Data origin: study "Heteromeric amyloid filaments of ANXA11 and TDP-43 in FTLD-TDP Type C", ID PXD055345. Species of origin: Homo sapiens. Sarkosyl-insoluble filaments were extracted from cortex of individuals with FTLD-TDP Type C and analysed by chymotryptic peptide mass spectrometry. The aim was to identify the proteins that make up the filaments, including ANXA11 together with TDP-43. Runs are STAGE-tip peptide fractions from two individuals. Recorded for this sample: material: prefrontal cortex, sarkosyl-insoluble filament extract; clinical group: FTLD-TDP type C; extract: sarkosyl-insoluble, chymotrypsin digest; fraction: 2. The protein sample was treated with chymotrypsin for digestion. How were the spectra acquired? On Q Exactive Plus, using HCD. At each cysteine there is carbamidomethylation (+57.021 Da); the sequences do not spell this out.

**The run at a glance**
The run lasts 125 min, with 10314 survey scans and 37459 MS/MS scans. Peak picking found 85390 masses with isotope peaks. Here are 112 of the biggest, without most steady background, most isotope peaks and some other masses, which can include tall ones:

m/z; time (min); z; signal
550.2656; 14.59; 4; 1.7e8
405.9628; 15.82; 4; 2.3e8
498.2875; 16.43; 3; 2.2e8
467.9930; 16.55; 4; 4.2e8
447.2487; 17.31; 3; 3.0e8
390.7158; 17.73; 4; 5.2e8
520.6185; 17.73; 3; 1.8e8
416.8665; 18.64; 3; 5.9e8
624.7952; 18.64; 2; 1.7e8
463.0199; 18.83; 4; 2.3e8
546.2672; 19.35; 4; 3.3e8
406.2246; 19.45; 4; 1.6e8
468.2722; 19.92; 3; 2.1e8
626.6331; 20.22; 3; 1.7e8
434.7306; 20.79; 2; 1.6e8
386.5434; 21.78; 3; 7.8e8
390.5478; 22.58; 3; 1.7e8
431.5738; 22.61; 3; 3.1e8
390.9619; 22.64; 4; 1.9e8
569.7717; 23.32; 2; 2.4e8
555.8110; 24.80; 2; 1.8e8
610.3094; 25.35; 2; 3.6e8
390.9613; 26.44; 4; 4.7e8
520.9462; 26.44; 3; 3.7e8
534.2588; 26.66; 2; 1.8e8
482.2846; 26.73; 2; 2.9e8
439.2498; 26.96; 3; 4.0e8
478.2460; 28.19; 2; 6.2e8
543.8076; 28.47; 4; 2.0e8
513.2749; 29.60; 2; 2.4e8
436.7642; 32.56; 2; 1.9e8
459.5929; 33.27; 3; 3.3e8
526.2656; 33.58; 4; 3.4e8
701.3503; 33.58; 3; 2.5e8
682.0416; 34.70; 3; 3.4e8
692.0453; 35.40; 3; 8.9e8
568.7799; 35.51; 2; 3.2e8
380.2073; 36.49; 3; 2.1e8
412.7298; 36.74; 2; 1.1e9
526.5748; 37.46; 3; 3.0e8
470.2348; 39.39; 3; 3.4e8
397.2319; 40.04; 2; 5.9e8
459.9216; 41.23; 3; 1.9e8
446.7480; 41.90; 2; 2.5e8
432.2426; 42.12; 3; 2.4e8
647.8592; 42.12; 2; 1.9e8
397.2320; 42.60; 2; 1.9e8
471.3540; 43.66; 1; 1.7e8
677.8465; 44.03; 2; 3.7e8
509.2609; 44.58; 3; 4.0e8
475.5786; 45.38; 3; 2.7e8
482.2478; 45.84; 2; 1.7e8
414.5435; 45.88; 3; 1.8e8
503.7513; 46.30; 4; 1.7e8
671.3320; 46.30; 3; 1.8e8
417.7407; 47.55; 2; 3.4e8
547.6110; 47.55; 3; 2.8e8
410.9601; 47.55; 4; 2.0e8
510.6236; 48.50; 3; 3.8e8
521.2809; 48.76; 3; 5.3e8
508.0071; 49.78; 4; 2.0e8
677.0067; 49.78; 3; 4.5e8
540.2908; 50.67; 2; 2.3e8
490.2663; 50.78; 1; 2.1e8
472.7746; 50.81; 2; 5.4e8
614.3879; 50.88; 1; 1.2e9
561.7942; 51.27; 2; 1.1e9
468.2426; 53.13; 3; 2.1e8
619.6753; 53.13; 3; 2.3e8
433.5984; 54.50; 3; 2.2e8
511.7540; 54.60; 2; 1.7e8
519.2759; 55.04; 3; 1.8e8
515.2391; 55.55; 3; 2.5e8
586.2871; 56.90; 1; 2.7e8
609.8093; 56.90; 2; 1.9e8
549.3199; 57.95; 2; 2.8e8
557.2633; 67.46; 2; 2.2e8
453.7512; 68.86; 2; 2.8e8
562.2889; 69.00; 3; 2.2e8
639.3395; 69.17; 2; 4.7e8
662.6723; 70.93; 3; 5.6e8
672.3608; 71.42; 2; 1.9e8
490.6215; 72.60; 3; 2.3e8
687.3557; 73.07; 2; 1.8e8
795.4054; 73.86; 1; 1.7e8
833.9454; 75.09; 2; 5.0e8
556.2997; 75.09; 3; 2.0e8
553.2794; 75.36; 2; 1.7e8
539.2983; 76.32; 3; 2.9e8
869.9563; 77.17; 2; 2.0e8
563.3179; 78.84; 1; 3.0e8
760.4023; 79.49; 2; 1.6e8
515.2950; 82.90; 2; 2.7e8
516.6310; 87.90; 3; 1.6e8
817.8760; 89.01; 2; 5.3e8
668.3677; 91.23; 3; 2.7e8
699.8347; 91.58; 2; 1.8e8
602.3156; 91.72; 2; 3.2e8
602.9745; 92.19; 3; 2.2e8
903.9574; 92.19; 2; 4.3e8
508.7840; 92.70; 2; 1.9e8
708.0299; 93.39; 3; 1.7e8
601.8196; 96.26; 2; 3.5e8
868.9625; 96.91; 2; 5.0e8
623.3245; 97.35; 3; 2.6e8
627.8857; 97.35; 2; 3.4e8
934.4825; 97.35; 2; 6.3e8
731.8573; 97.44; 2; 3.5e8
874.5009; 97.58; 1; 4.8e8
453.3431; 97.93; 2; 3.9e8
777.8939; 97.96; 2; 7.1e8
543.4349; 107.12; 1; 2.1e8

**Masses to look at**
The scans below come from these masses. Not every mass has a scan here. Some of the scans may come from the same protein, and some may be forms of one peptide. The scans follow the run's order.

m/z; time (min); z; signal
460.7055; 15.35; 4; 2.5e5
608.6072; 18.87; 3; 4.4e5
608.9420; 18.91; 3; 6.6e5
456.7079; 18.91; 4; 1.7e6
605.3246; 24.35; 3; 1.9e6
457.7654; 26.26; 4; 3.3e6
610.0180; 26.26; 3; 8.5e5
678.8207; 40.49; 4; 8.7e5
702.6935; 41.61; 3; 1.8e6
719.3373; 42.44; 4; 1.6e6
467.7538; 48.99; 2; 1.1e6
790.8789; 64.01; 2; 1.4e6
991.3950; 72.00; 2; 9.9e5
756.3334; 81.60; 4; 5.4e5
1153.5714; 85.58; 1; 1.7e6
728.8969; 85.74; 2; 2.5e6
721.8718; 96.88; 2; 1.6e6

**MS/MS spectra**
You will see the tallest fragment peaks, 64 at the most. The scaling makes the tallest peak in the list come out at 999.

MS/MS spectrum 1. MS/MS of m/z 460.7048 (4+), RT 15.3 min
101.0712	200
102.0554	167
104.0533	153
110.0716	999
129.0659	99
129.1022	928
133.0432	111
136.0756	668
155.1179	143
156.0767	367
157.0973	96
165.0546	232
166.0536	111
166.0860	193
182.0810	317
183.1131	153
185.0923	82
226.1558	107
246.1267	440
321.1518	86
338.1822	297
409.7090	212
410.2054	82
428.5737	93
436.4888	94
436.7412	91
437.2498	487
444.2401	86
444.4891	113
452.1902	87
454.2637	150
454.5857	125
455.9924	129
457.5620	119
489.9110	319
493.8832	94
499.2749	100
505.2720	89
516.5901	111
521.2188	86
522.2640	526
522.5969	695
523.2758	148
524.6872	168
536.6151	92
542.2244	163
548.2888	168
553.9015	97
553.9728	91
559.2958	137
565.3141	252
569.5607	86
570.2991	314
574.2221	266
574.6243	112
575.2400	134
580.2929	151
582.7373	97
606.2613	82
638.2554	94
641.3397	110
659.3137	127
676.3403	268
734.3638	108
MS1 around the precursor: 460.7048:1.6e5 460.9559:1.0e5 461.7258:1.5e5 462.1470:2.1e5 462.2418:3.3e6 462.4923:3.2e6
Marked peaks:
182.0810: y1
338.1822: y2
437.2498: y3
565.3141: y4
452.1902: b7 2+
574.2221: b9 2+
638.2554: b10 2+
321.1518: y2-NH3
548.2888: y4-NH3
676.3403: y5-NH3
101.0712: imm(Q)
102.0554: imm(E)
104.0533: imm(M)
110.0716: imm(H)
136.0756: imm(Y)
What it could be:
1. VMNHM[Oxidation]HHEDQQVRY 55%
2. VM[Oxidation]NHMHHEDQQVRY 35%

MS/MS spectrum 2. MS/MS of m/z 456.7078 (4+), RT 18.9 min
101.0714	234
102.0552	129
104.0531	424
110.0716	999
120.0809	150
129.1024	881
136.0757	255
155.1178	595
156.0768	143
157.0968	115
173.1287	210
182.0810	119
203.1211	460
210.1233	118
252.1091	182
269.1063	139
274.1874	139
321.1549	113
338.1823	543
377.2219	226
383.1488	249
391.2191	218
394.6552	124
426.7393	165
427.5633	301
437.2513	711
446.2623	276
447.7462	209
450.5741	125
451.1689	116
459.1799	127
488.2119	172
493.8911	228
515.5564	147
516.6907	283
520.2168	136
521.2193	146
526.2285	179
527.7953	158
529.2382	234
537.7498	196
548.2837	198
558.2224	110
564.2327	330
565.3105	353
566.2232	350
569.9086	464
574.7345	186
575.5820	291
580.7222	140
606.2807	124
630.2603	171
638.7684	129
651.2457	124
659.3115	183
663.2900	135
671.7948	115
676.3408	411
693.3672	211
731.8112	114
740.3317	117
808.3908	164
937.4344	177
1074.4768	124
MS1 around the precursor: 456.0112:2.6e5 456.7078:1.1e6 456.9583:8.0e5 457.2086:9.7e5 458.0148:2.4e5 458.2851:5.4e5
Marked peaks:
182.0810: y1
338.1823: y2
437.2513: y3
565.3105: y4
693.3672: y5
808.3908: y6
937.4344: y7
1074.4768: y8
537.7498: y8 2+
606.2807: y9 2+
671.7948: y10 2+
740.3317: y11 2+
493.8911: y11 3+
575.5820: y13 3+
566.2232: b9 2+
630.2603: b10 2+
321.1549: y2-NH3
548.2837: y4-NH3
676.3408: y5-NH3
529.2382: y8-NH3 2+
663.2900: y10-NH3 2+
731.8112: y11-NH3 2+
203.1211: a2
252.1091: internal NH
269.1063: internal HM
383.1488: internal MNH
101.0714: imm(Q)
102.0552: imm(E)
104.0531: imm(M)
110.0716: imm(H)
136.0757: imm(Y)
What it could be:
1. VMNHMHHEDQQVRY 99%

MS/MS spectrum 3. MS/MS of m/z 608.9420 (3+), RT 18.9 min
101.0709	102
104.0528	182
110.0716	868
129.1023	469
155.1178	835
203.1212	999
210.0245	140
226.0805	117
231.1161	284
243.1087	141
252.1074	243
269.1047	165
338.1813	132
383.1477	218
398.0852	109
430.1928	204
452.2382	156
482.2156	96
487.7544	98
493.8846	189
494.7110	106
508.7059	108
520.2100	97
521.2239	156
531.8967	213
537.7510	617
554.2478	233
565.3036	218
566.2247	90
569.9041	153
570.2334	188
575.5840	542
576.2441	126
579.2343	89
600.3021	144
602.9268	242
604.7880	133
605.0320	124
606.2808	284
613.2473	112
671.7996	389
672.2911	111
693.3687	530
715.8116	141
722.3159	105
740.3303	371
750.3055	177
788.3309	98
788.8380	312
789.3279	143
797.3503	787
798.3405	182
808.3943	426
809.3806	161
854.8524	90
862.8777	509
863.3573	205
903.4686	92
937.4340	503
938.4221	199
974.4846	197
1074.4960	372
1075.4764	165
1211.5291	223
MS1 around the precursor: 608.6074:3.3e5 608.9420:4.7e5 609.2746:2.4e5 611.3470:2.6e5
Marked peaks:
338.1813: y2
565.3036: y4
693.3687: y5
808.3943: y6
937.4340: y7
1074.4960: y8
537.7510: y8 2+
606.2808: y9 2+
671.7996: y10 2+
740.3303: y11 2+
493.8846: y11 3+
797.3503: y12 2+
862.8777: y13 2+
575.5840: y13 3+
231.1161: b2
482.2156: b4
613.2473: b5
750.3055: b6
508.7059: b8 2+
566.2247: b9 2+
788.8380: y12-NH3 2+
203.1212: a2
722.3159: a6
602.9268: prec-NH3 3+
252.1074: internal NH
269.1047: internal HM
383.1477: internal MNH
520.2100: internal NHMH
101.0709: imm(Q)
104.0528: imm(M)
110.0716: imm(H)
What it could be:
1. VMNHMHHEDQQVRY with an M+1 precursor 99%

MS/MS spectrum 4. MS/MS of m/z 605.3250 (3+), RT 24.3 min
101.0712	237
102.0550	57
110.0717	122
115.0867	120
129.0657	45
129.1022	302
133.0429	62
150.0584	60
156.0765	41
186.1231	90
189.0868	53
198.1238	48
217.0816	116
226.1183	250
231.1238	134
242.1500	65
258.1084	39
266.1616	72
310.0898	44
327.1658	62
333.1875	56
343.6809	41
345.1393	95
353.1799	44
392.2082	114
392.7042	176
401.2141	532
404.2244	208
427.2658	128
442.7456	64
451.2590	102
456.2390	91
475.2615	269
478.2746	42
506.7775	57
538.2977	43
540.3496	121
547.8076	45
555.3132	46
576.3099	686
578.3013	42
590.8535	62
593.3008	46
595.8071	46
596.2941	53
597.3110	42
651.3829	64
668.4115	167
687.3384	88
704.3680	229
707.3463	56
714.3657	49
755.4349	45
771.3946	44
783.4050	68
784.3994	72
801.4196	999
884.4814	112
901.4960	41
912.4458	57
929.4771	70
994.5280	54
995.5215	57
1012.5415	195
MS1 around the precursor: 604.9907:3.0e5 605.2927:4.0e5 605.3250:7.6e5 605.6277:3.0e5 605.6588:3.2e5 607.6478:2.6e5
Marked peaks:
333.1875: y3
404.2244: y4
475.2615: y5
576.3099: y6
704.3680: y7
801.4196: y8
401.2141: y8 2+
929.4771: y9
427.2658: b4
540.3496: b5
668.4115: b6
755.4349: b7
884.4814: b8
442.7456: b8 2+
1012.5415: b9
506.7775: b9 2+
687.3384: y7-NH3
343.6809: y7-H2O 2+
783.4050: y8-H2O
784.3994: y8-NH3
392.2082: y8-H2O 2+
392.7042: y8-NH3 2+
912.4458: y9-NH3
456.2390: y9-H2O 2+
651.3829: b6-NH3
994.5280: b9-H2O
995.5215: b9-NH3
186.1231: internal GK
189.0868: internal SE-CO
198.1238: internal QP-CO
217.0816: internal SE
226.1183: internal QP
242.1500: internal QL
258.1084: internal EQ
327.1658: internal PQT
345.1393: internal QSE
101.0712: imm(Q)
102.0550: imm(E)
What it could be:
1. LGKQLQSEQPQTAAARS with an M+1 precursor 99%

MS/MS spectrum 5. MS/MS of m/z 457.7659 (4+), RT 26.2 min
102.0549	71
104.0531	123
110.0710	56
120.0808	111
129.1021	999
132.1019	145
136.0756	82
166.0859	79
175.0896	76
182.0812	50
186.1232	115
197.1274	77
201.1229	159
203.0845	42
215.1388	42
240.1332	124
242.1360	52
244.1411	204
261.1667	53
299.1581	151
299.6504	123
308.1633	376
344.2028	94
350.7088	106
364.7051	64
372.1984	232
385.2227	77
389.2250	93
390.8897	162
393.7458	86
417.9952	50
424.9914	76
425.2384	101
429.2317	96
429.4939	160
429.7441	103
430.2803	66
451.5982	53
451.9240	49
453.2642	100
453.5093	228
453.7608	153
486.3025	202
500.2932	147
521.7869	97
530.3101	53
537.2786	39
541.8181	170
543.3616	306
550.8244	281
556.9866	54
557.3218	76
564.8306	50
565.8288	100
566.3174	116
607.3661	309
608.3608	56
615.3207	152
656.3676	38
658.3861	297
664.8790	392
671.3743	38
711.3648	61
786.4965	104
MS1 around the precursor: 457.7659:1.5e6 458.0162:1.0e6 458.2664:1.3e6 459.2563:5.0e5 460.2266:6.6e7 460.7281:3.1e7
Marked peaks:
132.1019: y1
430.2803: y4
543.3616: y5
658.3861: y6
393.7458: y7 2+
486.3025: y9 2+
550.8244: y10 2+
607.3661: y11 2+
664.8790: y12 2+
244.1411: b2
372.1984: b3
500.2932: b4
615.3207: b5
308.1633: b5 2+
364.7051: b6 2+
429.2317: b7 2+
521.7869: b9 2+
390.8897: b10 3+
566.3174: b15 3+
541.8181: y10-H2O 2+
656.3676: y12-NH3 2+
242.1360: b4-NH3 2+
299.1581: b5-H2O 2+
299.6504: b5-NH3 2+
344.2028: a3
453.2642: prec-H2O 4+
453.5093: prec-NH3 4+
186.1232: internal GK
102.0549: imm(E)
453.7608: prec-NH3 4+ isotope
What it could be:
1. RSQKDIEGKKDIRAAL 99%

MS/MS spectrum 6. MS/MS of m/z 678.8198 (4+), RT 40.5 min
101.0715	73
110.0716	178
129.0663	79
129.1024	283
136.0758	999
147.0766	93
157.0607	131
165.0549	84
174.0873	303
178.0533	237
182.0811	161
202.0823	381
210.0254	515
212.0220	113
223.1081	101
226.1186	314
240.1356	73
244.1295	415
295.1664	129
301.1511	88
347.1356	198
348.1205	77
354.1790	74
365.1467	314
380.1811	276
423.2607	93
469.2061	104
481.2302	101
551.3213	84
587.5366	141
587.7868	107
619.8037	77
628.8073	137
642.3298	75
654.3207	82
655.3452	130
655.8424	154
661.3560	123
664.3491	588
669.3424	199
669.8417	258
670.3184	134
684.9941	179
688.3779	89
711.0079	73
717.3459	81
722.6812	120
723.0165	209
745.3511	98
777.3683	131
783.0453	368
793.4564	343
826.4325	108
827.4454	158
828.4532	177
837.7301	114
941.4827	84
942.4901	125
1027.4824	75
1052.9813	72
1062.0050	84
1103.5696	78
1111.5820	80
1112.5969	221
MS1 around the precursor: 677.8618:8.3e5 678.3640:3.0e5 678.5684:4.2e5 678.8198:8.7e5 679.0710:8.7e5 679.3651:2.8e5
Marked peaks:
182.0811: y1
295.1664: y2
423.2607: y3
551.3213: y4
688.3779: y5
783.0453: y21 3+
587.5366: y21 4+
202.0823: b2
365.1467: b3
347.1356: b3-H2O
348.1205: b3-NH3
174.0873: a2
301.1511: internal DGK
354.1790: internal PQQ
469.2061: internal PQQD
654.3207: internal PQQDGK
101.0715: imm(Q)
110.0716: imm(H)
136.0758: imm(Y)
587.7868: y21 4+ isotope
What it could be:
1. NSYPQQDGKSDGTETSTNLHQKLY with an M+1 precursor 90%

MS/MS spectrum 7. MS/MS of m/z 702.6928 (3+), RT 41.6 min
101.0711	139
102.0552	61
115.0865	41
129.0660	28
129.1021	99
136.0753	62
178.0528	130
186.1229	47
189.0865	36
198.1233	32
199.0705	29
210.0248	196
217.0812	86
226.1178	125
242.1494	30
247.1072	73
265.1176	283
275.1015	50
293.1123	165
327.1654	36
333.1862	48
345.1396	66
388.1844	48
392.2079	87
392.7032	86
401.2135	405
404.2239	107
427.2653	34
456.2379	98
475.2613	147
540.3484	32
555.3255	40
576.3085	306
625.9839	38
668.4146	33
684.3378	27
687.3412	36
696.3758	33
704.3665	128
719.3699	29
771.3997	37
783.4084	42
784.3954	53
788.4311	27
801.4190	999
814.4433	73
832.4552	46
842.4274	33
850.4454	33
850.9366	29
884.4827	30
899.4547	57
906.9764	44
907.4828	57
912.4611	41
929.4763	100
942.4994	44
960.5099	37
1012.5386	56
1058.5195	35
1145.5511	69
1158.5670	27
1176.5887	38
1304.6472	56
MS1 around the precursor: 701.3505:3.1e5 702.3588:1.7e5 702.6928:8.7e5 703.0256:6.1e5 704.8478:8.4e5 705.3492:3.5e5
Marked peaks:
333.1862: y3
404.2239: y4
475.2613: y5
576.3085: y6
704.3665: y7
801.4190: y8
401.2135: y8 2+
929.4763: y9
1058.5195: y10
1145.5511: y11
850.4454: y16 2+
906.9764: y17 2+
293.1123: b2
719.3699: b6
832.4552: b7
960.5099: b8
1176.5887: b10
1304.6472: b11
687.3412: y7-NH3
783.4084: y8-H2O
784.3954: y8-NH3
392.2079: y8-H2O 2+
392.7032: y8-NH3 2+
456.2379: y9-H2O 2+
275.1015: b2-H2O
388.1844: b3-H2O
814.4433: b7-H2O
942.4994: b8-H2O
1158.5670: b10-H2O
102.0552: a1
265.1176: a2
186.1229: internal GK
189.0865: internal SE-CO
198.1233: internal QP-CO
199.0705: internal SE-H2O
217.0812: internal SE
226.1178: internal QP
242.1494: internal QL
327.1654: internal PQT
345.1396: internal QSE
427.2653: internal LGKQ
101.0711: imm(Q)
136.0753: imm(Y)
907.4828: y17 2+ isotope
What it could be:
1. EYLGKQLQSEQPQTAAARS with an M+1 precursor 99%

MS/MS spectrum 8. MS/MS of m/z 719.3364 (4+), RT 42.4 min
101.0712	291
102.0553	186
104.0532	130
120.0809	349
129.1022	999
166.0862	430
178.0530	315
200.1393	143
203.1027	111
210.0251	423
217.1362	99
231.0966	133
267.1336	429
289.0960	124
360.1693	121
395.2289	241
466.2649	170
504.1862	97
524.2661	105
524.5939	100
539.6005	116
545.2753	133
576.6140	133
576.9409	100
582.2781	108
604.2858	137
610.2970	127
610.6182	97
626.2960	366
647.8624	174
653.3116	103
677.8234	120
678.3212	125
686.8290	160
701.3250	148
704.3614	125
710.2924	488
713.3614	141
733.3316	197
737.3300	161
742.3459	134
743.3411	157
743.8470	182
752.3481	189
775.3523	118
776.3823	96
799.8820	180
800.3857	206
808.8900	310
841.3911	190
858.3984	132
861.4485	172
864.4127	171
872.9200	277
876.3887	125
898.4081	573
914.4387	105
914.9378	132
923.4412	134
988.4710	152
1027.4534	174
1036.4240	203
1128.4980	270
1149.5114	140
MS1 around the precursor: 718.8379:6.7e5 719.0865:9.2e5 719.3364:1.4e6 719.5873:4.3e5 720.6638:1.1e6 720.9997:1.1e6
Marked peaks:
166.0862: y1
267.1336: y2
395.2289: y3
466.2649: y4
626.2960: y5
841.3911: y7
898.4081: y8
1027.4534: y9
1128.4980: y10
686.8290: b11 2+
752.3481: b12 2+
808.8900: b13 2+
539.6005: b13 3+
872.9200: b14 2+
582.2781: b14 3+
923.4412: b15 2+
737.3300: y6-NH3
677.8234: b11-H2O 2+
678.3212: b11-NH3 2+
743.3411: b12-H2O 2+
799.8820: b13-H2O 2+
800.3857: b13-NH3 2+
864.4127: b14-NH3 2+
914.4387: b15-H2O 2+
914.9378: b15-NH3 2+
102.0553: a1
200.1393: internal AK
203.1027: internal TE-CO
231.0966: internal TE
289.0960: internal QC
360.1693: internal CAK
101.0712: imm(Q)
104.0532: imm(M)
120.0809: imm(F)
743.8470: b12-H2O 2+ isotope
What it could be:
1. EMKRSPEEKQEMLQTEGSQCAKTF with an M+2 precursor 99%

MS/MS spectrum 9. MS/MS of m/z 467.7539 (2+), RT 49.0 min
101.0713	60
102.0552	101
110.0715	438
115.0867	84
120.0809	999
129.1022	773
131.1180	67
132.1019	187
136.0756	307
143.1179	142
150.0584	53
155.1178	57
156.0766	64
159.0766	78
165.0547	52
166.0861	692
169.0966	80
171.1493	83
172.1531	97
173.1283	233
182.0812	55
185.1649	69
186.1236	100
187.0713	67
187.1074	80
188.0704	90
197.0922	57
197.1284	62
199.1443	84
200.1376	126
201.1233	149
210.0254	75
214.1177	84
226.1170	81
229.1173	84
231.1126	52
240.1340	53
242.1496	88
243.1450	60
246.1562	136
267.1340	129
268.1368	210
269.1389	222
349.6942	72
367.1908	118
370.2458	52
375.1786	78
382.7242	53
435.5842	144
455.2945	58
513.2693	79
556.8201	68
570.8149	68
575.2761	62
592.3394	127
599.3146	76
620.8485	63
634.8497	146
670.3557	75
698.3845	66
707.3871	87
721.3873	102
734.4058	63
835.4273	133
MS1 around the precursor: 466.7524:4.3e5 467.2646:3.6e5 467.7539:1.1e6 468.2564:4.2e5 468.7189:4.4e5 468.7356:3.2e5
Marked peaks:
166.0861: y1
721.3873: y6
835.4273: y7
214.1177: b2
455.2945: b4
698.3845: b6
349.6942: b6 2+
575.2761: y5-H2O
197.0922: b2-NH3
186.1236: a2
370.2458: internal KLQ
101.0713: imm(Q)
120.0809: imm(F)
What it could be:
1. VNKLQDAF 85%
2. something else 15%

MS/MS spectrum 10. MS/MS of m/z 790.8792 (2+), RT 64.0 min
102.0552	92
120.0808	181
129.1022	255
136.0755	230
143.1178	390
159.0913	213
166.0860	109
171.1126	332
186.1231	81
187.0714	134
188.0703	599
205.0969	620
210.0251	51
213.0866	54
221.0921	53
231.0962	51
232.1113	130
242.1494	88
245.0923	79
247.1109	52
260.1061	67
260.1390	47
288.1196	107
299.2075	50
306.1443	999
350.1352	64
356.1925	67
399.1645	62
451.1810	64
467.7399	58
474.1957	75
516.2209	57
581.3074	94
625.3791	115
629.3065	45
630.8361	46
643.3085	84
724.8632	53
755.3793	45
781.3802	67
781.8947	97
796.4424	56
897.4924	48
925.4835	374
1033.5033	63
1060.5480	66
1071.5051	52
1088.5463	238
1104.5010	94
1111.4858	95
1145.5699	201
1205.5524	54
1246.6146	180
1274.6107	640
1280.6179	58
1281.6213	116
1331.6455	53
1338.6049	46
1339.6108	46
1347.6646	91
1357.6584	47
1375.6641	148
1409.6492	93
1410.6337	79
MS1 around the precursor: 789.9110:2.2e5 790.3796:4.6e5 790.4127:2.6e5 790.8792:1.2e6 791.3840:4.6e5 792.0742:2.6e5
Marked peaks:
205.0969: y1
306.1443: y2
1111.4858: y10
1338.6049: y12
1409.6492: y13
171.1126: b2
242.1494: b3
356.1925: b4
625.3791: b6
796.4424: b9
925.4835: b10
1088.5463: b11
1145.5699: b12
1274.6107: b13
1375.6641: b14
474.1957: y4-H2O
1357.6584: b14-H2O
143.1178: a2
897.4924: a10
1060.5480: a11
1246.6146: a13
1347.6646: a14
781.3802: prec-H2O 2+
187.0714: internal GE
213.0866: internal ET-H2O
221.0921: internal YG
231.0962: internal ET
288.1196: internal GET
350.1352: internal GEY
451.1810: internal YGET
102.0552: imm(E)
136.0755: imm(Y)
159.0913: imm(W)
1339.6108: y12 isotope
What it could be:
1. AVANIRGGGEYGETW with an M+1 precursor 99%

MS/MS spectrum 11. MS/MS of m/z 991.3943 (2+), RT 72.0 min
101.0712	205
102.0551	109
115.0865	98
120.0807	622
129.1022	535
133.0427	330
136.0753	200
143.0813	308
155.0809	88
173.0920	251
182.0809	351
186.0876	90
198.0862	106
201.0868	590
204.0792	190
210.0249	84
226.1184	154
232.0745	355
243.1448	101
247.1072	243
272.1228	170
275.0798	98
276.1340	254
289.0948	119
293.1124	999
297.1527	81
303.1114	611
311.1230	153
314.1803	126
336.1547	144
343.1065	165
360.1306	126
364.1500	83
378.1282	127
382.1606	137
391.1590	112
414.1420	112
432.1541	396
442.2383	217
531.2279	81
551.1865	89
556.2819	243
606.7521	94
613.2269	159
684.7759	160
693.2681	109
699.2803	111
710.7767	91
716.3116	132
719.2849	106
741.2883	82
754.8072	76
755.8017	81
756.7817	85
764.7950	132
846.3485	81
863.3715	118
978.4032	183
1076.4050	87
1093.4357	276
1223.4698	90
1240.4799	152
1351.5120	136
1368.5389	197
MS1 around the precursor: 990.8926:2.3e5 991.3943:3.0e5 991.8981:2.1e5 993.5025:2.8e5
Marked peaks:
182.0809: y1
311.1230: y2
382.1606: y3
613.2269: y5
741.2883: y6
186.0876: b2
314.1803: b3
442.2383: b4
556.2819: b5
716.3116: b6
863.3715: b7
978.4032: b8
1093.4357: b9
1368.5389: b11
684.7759: b11 2+
764.7950: b12 2+
293.1124: y2-H2O
364.1500: y3-H2O
297.1527: b3-NH3
699.2803: b6-NH3
846.3485: b7-NH3
1076.4050: b9-NH3
1223.4698: b10-NH3
1351.5120: b11-NH3
755.8017: b12-H2O 2+
115.0865: internal AA-CO
143.0813: internal AA
173.0920: internal AE-CO
201.0868: internal AE
204.0792: internal CA-CO
232.0745: internal CA
243.1448: internal NK
272.1228: internal AAE
275.0798: internal NC
276.1340: internal FQ
289.0948: internal QC
303.1114: internal CAA
360.1306: internal QCA
378.1282: internal FDD
391.1590: internal DFQ
432.1541: internal CAAE
551.1865: internal DFQC
101.0712: imm(Q)
102.0551: imm(E)
120.0807: imm(F)
133.0427: imm(C(cam))
136.0753: imm(Y)
What it could be:
1. ANKQNCFDDFQCAAEY with an M+1 precursor 99%

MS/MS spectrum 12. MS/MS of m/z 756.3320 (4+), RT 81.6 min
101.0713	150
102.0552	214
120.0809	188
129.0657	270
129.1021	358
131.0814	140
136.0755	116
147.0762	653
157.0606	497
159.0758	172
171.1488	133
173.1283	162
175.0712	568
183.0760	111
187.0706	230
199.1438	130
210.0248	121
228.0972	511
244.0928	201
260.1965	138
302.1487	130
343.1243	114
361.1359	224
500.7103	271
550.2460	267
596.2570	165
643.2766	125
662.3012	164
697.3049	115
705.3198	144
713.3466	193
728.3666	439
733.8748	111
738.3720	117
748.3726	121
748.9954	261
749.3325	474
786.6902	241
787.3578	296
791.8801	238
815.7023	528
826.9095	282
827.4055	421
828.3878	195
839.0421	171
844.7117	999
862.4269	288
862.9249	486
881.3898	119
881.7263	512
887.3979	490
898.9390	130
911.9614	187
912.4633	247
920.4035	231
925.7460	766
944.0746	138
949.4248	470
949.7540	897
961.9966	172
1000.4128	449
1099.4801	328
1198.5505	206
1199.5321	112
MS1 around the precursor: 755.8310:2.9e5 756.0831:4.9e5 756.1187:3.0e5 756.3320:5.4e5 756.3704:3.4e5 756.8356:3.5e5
Marked peaks:
713.3466: y5
550.2460: y8 2+
791.8801: y12 2+
662.3012: y16 3+
705.3198: y17 3+
748.9954: y18 3+
786.6902: y19 3+
815.7023: y20 3+
844.7117: y21 3+
887.3979: y22 3+
925.7460: y23 3+
949.4248: y24 3+
175.0712: b2
361.1359: b4
157.0606: b2-H2O
228.0972: b3-H2O
343.1243: b4-H2O
147.0762: a2
131.0814: internal SA-CO
159.0758: internal SA
187.0706: internal AD
244.0928: internal DQ
101.0713: imm(Q)
102.0552: imm(E)
136.0755: imm(Y)
749.3325: y18 3+ isotope
949.7540: y24 3+ isotope
What it could be:
1. SSADQSSLMEESADQAQRRDDMLRMY with an M+2 precursor 75%
2. SSADQ[Deamidated]SSLMEESADQAQRRDDMLRMY with an M+1 precursor 20%

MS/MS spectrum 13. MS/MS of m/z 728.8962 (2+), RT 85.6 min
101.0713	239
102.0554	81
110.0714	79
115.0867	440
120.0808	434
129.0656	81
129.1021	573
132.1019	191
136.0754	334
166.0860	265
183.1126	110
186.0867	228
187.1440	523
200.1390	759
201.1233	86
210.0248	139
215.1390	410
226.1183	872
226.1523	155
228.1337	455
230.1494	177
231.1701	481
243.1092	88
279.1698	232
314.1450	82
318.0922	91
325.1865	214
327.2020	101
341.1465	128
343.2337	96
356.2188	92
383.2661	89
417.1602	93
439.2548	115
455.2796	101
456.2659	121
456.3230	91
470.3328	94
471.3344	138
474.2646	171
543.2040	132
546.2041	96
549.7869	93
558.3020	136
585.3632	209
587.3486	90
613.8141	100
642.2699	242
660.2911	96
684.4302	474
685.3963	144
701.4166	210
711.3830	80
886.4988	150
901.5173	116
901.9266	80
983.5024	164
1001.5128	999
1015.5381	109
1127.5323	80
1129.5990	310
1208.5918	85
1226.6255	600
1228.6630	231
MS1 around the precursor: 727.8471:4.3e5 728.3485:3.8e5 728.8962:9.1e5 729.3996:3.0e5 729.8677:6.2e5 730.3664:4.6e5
Marked peaks:
132.1019: y1
231.1701: y2
230.1494: b2
343.2337: b3
456.3230: b4
585.3632: b5
684.4302: b6
1001.5128: b9
549.7869: b10 2+
1226.6255: b11
613.8141: b11 2+
439.2548: y4-NH3
983.5024: b9-H2O
318.0922: internal SDD
325.1865: internal PQV
341.1465: internal DPQ
356.2188: internal LLE
417.1602: internal VSDD
101.0713: imm(Q)
102.0554: imm(E)
What it could be:
1. TKLLEVSDDPQVL 99%

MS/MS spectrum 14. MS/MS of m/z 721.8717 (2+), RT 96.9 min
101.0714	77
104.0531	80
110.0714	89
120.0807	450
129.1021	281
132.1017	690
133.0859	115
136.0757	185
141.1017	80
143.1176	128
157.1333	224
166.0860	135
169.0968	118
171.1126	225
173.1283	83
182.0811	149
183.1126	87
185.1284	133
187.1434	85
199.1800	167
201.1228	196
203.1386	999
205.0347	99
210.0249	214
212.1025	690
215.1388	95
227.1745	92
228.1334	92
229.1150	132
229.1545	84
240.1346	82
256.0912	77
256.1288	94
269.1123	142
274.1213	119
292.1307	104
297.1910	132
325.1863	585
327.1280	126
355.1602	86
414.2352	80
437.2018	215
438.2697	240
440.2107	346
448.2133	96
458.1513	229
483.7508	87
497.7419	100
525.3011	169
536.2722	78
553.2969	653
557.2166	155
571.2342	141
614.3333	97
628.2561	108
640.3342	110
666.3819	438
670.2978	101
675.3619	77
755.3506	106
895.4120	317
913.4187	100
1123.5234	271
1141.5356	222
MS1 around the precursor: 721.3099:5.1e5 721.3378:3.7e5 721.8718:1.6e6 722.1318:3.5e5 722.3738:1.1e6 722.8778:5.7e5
Marked peaks:
132.1017: y1
203.1386: y2
229.1150: b2
440.2107: b4
553.2969: b5
666.3819: b6
1141.5356: b11
185.1284: y2-H2O
536.2722: b5-NH3
1123.5234: b11-H2O
201.1228: a2
525.3011: a5
325.1863: internal PNI
327.1280: internal DPN
438.2697: internal PNIL
What it could be:
1. LDPNILSDDGTVAL 99%

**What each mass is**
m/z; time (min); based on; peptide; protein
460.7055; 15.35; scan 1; VMNHM[Oxidation]HHEDQQVRY (site uncertain); ATP6V1H
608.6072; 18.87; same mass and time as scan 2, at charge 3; VMNHMHHEDQQVRY; ATP6V1H
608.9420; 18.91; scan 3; VMNHMHHEDQQVRY with an M+1 precursor; ATP6V1H
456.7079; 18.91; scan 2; VMNHMHHEDQQVRY; ATP6V1H
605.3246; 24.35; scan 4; LGKQLQSEQPQTAAARS with an M+1 precursor; ATP6V1H
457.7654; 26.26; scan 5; RSQKDIEGKKDIRAAL; DNM2
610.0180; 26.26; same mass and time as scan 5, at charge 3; RSQKDIEGKKDIRAAL; DNM2
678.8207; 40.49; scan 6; NSYPQQDGKSDGTETSTNLHQKLY with an M+1 precursor; PREP
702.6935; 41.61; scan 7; EYLGKQLQSEQPQTAAARS with an M+1 precursor; ATP6V1H
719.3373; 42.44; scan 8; EMKRSPEEKQEMLQTEGSQCAKTF with an M+2 precursor; ATP6V1H
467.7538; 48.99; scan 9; VNKLQDAF; DNM2
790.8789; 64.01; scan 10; AVANIRGGGEYGETW with an M+1 precursor; PREP
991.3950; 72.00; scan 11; ANKQNCFDDFQCAAEY with an M+1 precursor; PREP
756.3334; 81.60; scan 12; SSADQSSLMEESADQAQRRDDMLRMY with an M+2 precursor (uncertain); DNM2
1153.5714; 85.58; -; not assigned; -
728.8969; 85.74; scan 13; TKLLEVSDDPQVL; ATP6V1H
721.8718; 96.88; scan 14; LDPNILSDDGTVAL; PREP

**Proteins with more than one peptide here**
- Scans 1, 2, 3, 4, 7, 8 and 13: 5 peptides of V-type proton ATPase subunit H (ATP6V1H, Q9UI12). These scans cover residues 54-77, 395-407, 437-450 and 465-483 of its 483 residues.
- Scans 5, 9 and 12: 3 peptides of Dynamin-2 (DNM2, P50570). These scans cover residues 13-20, 237-252 and 701-726 of its 870 residues.
- Scans 6, 10, 11 and 14: 4 peptides of Prolyl endopeptidase (PREP, P48147). These scans cover residues 114-127, 188-211, 500-514 and 521-536 of its 710 residues.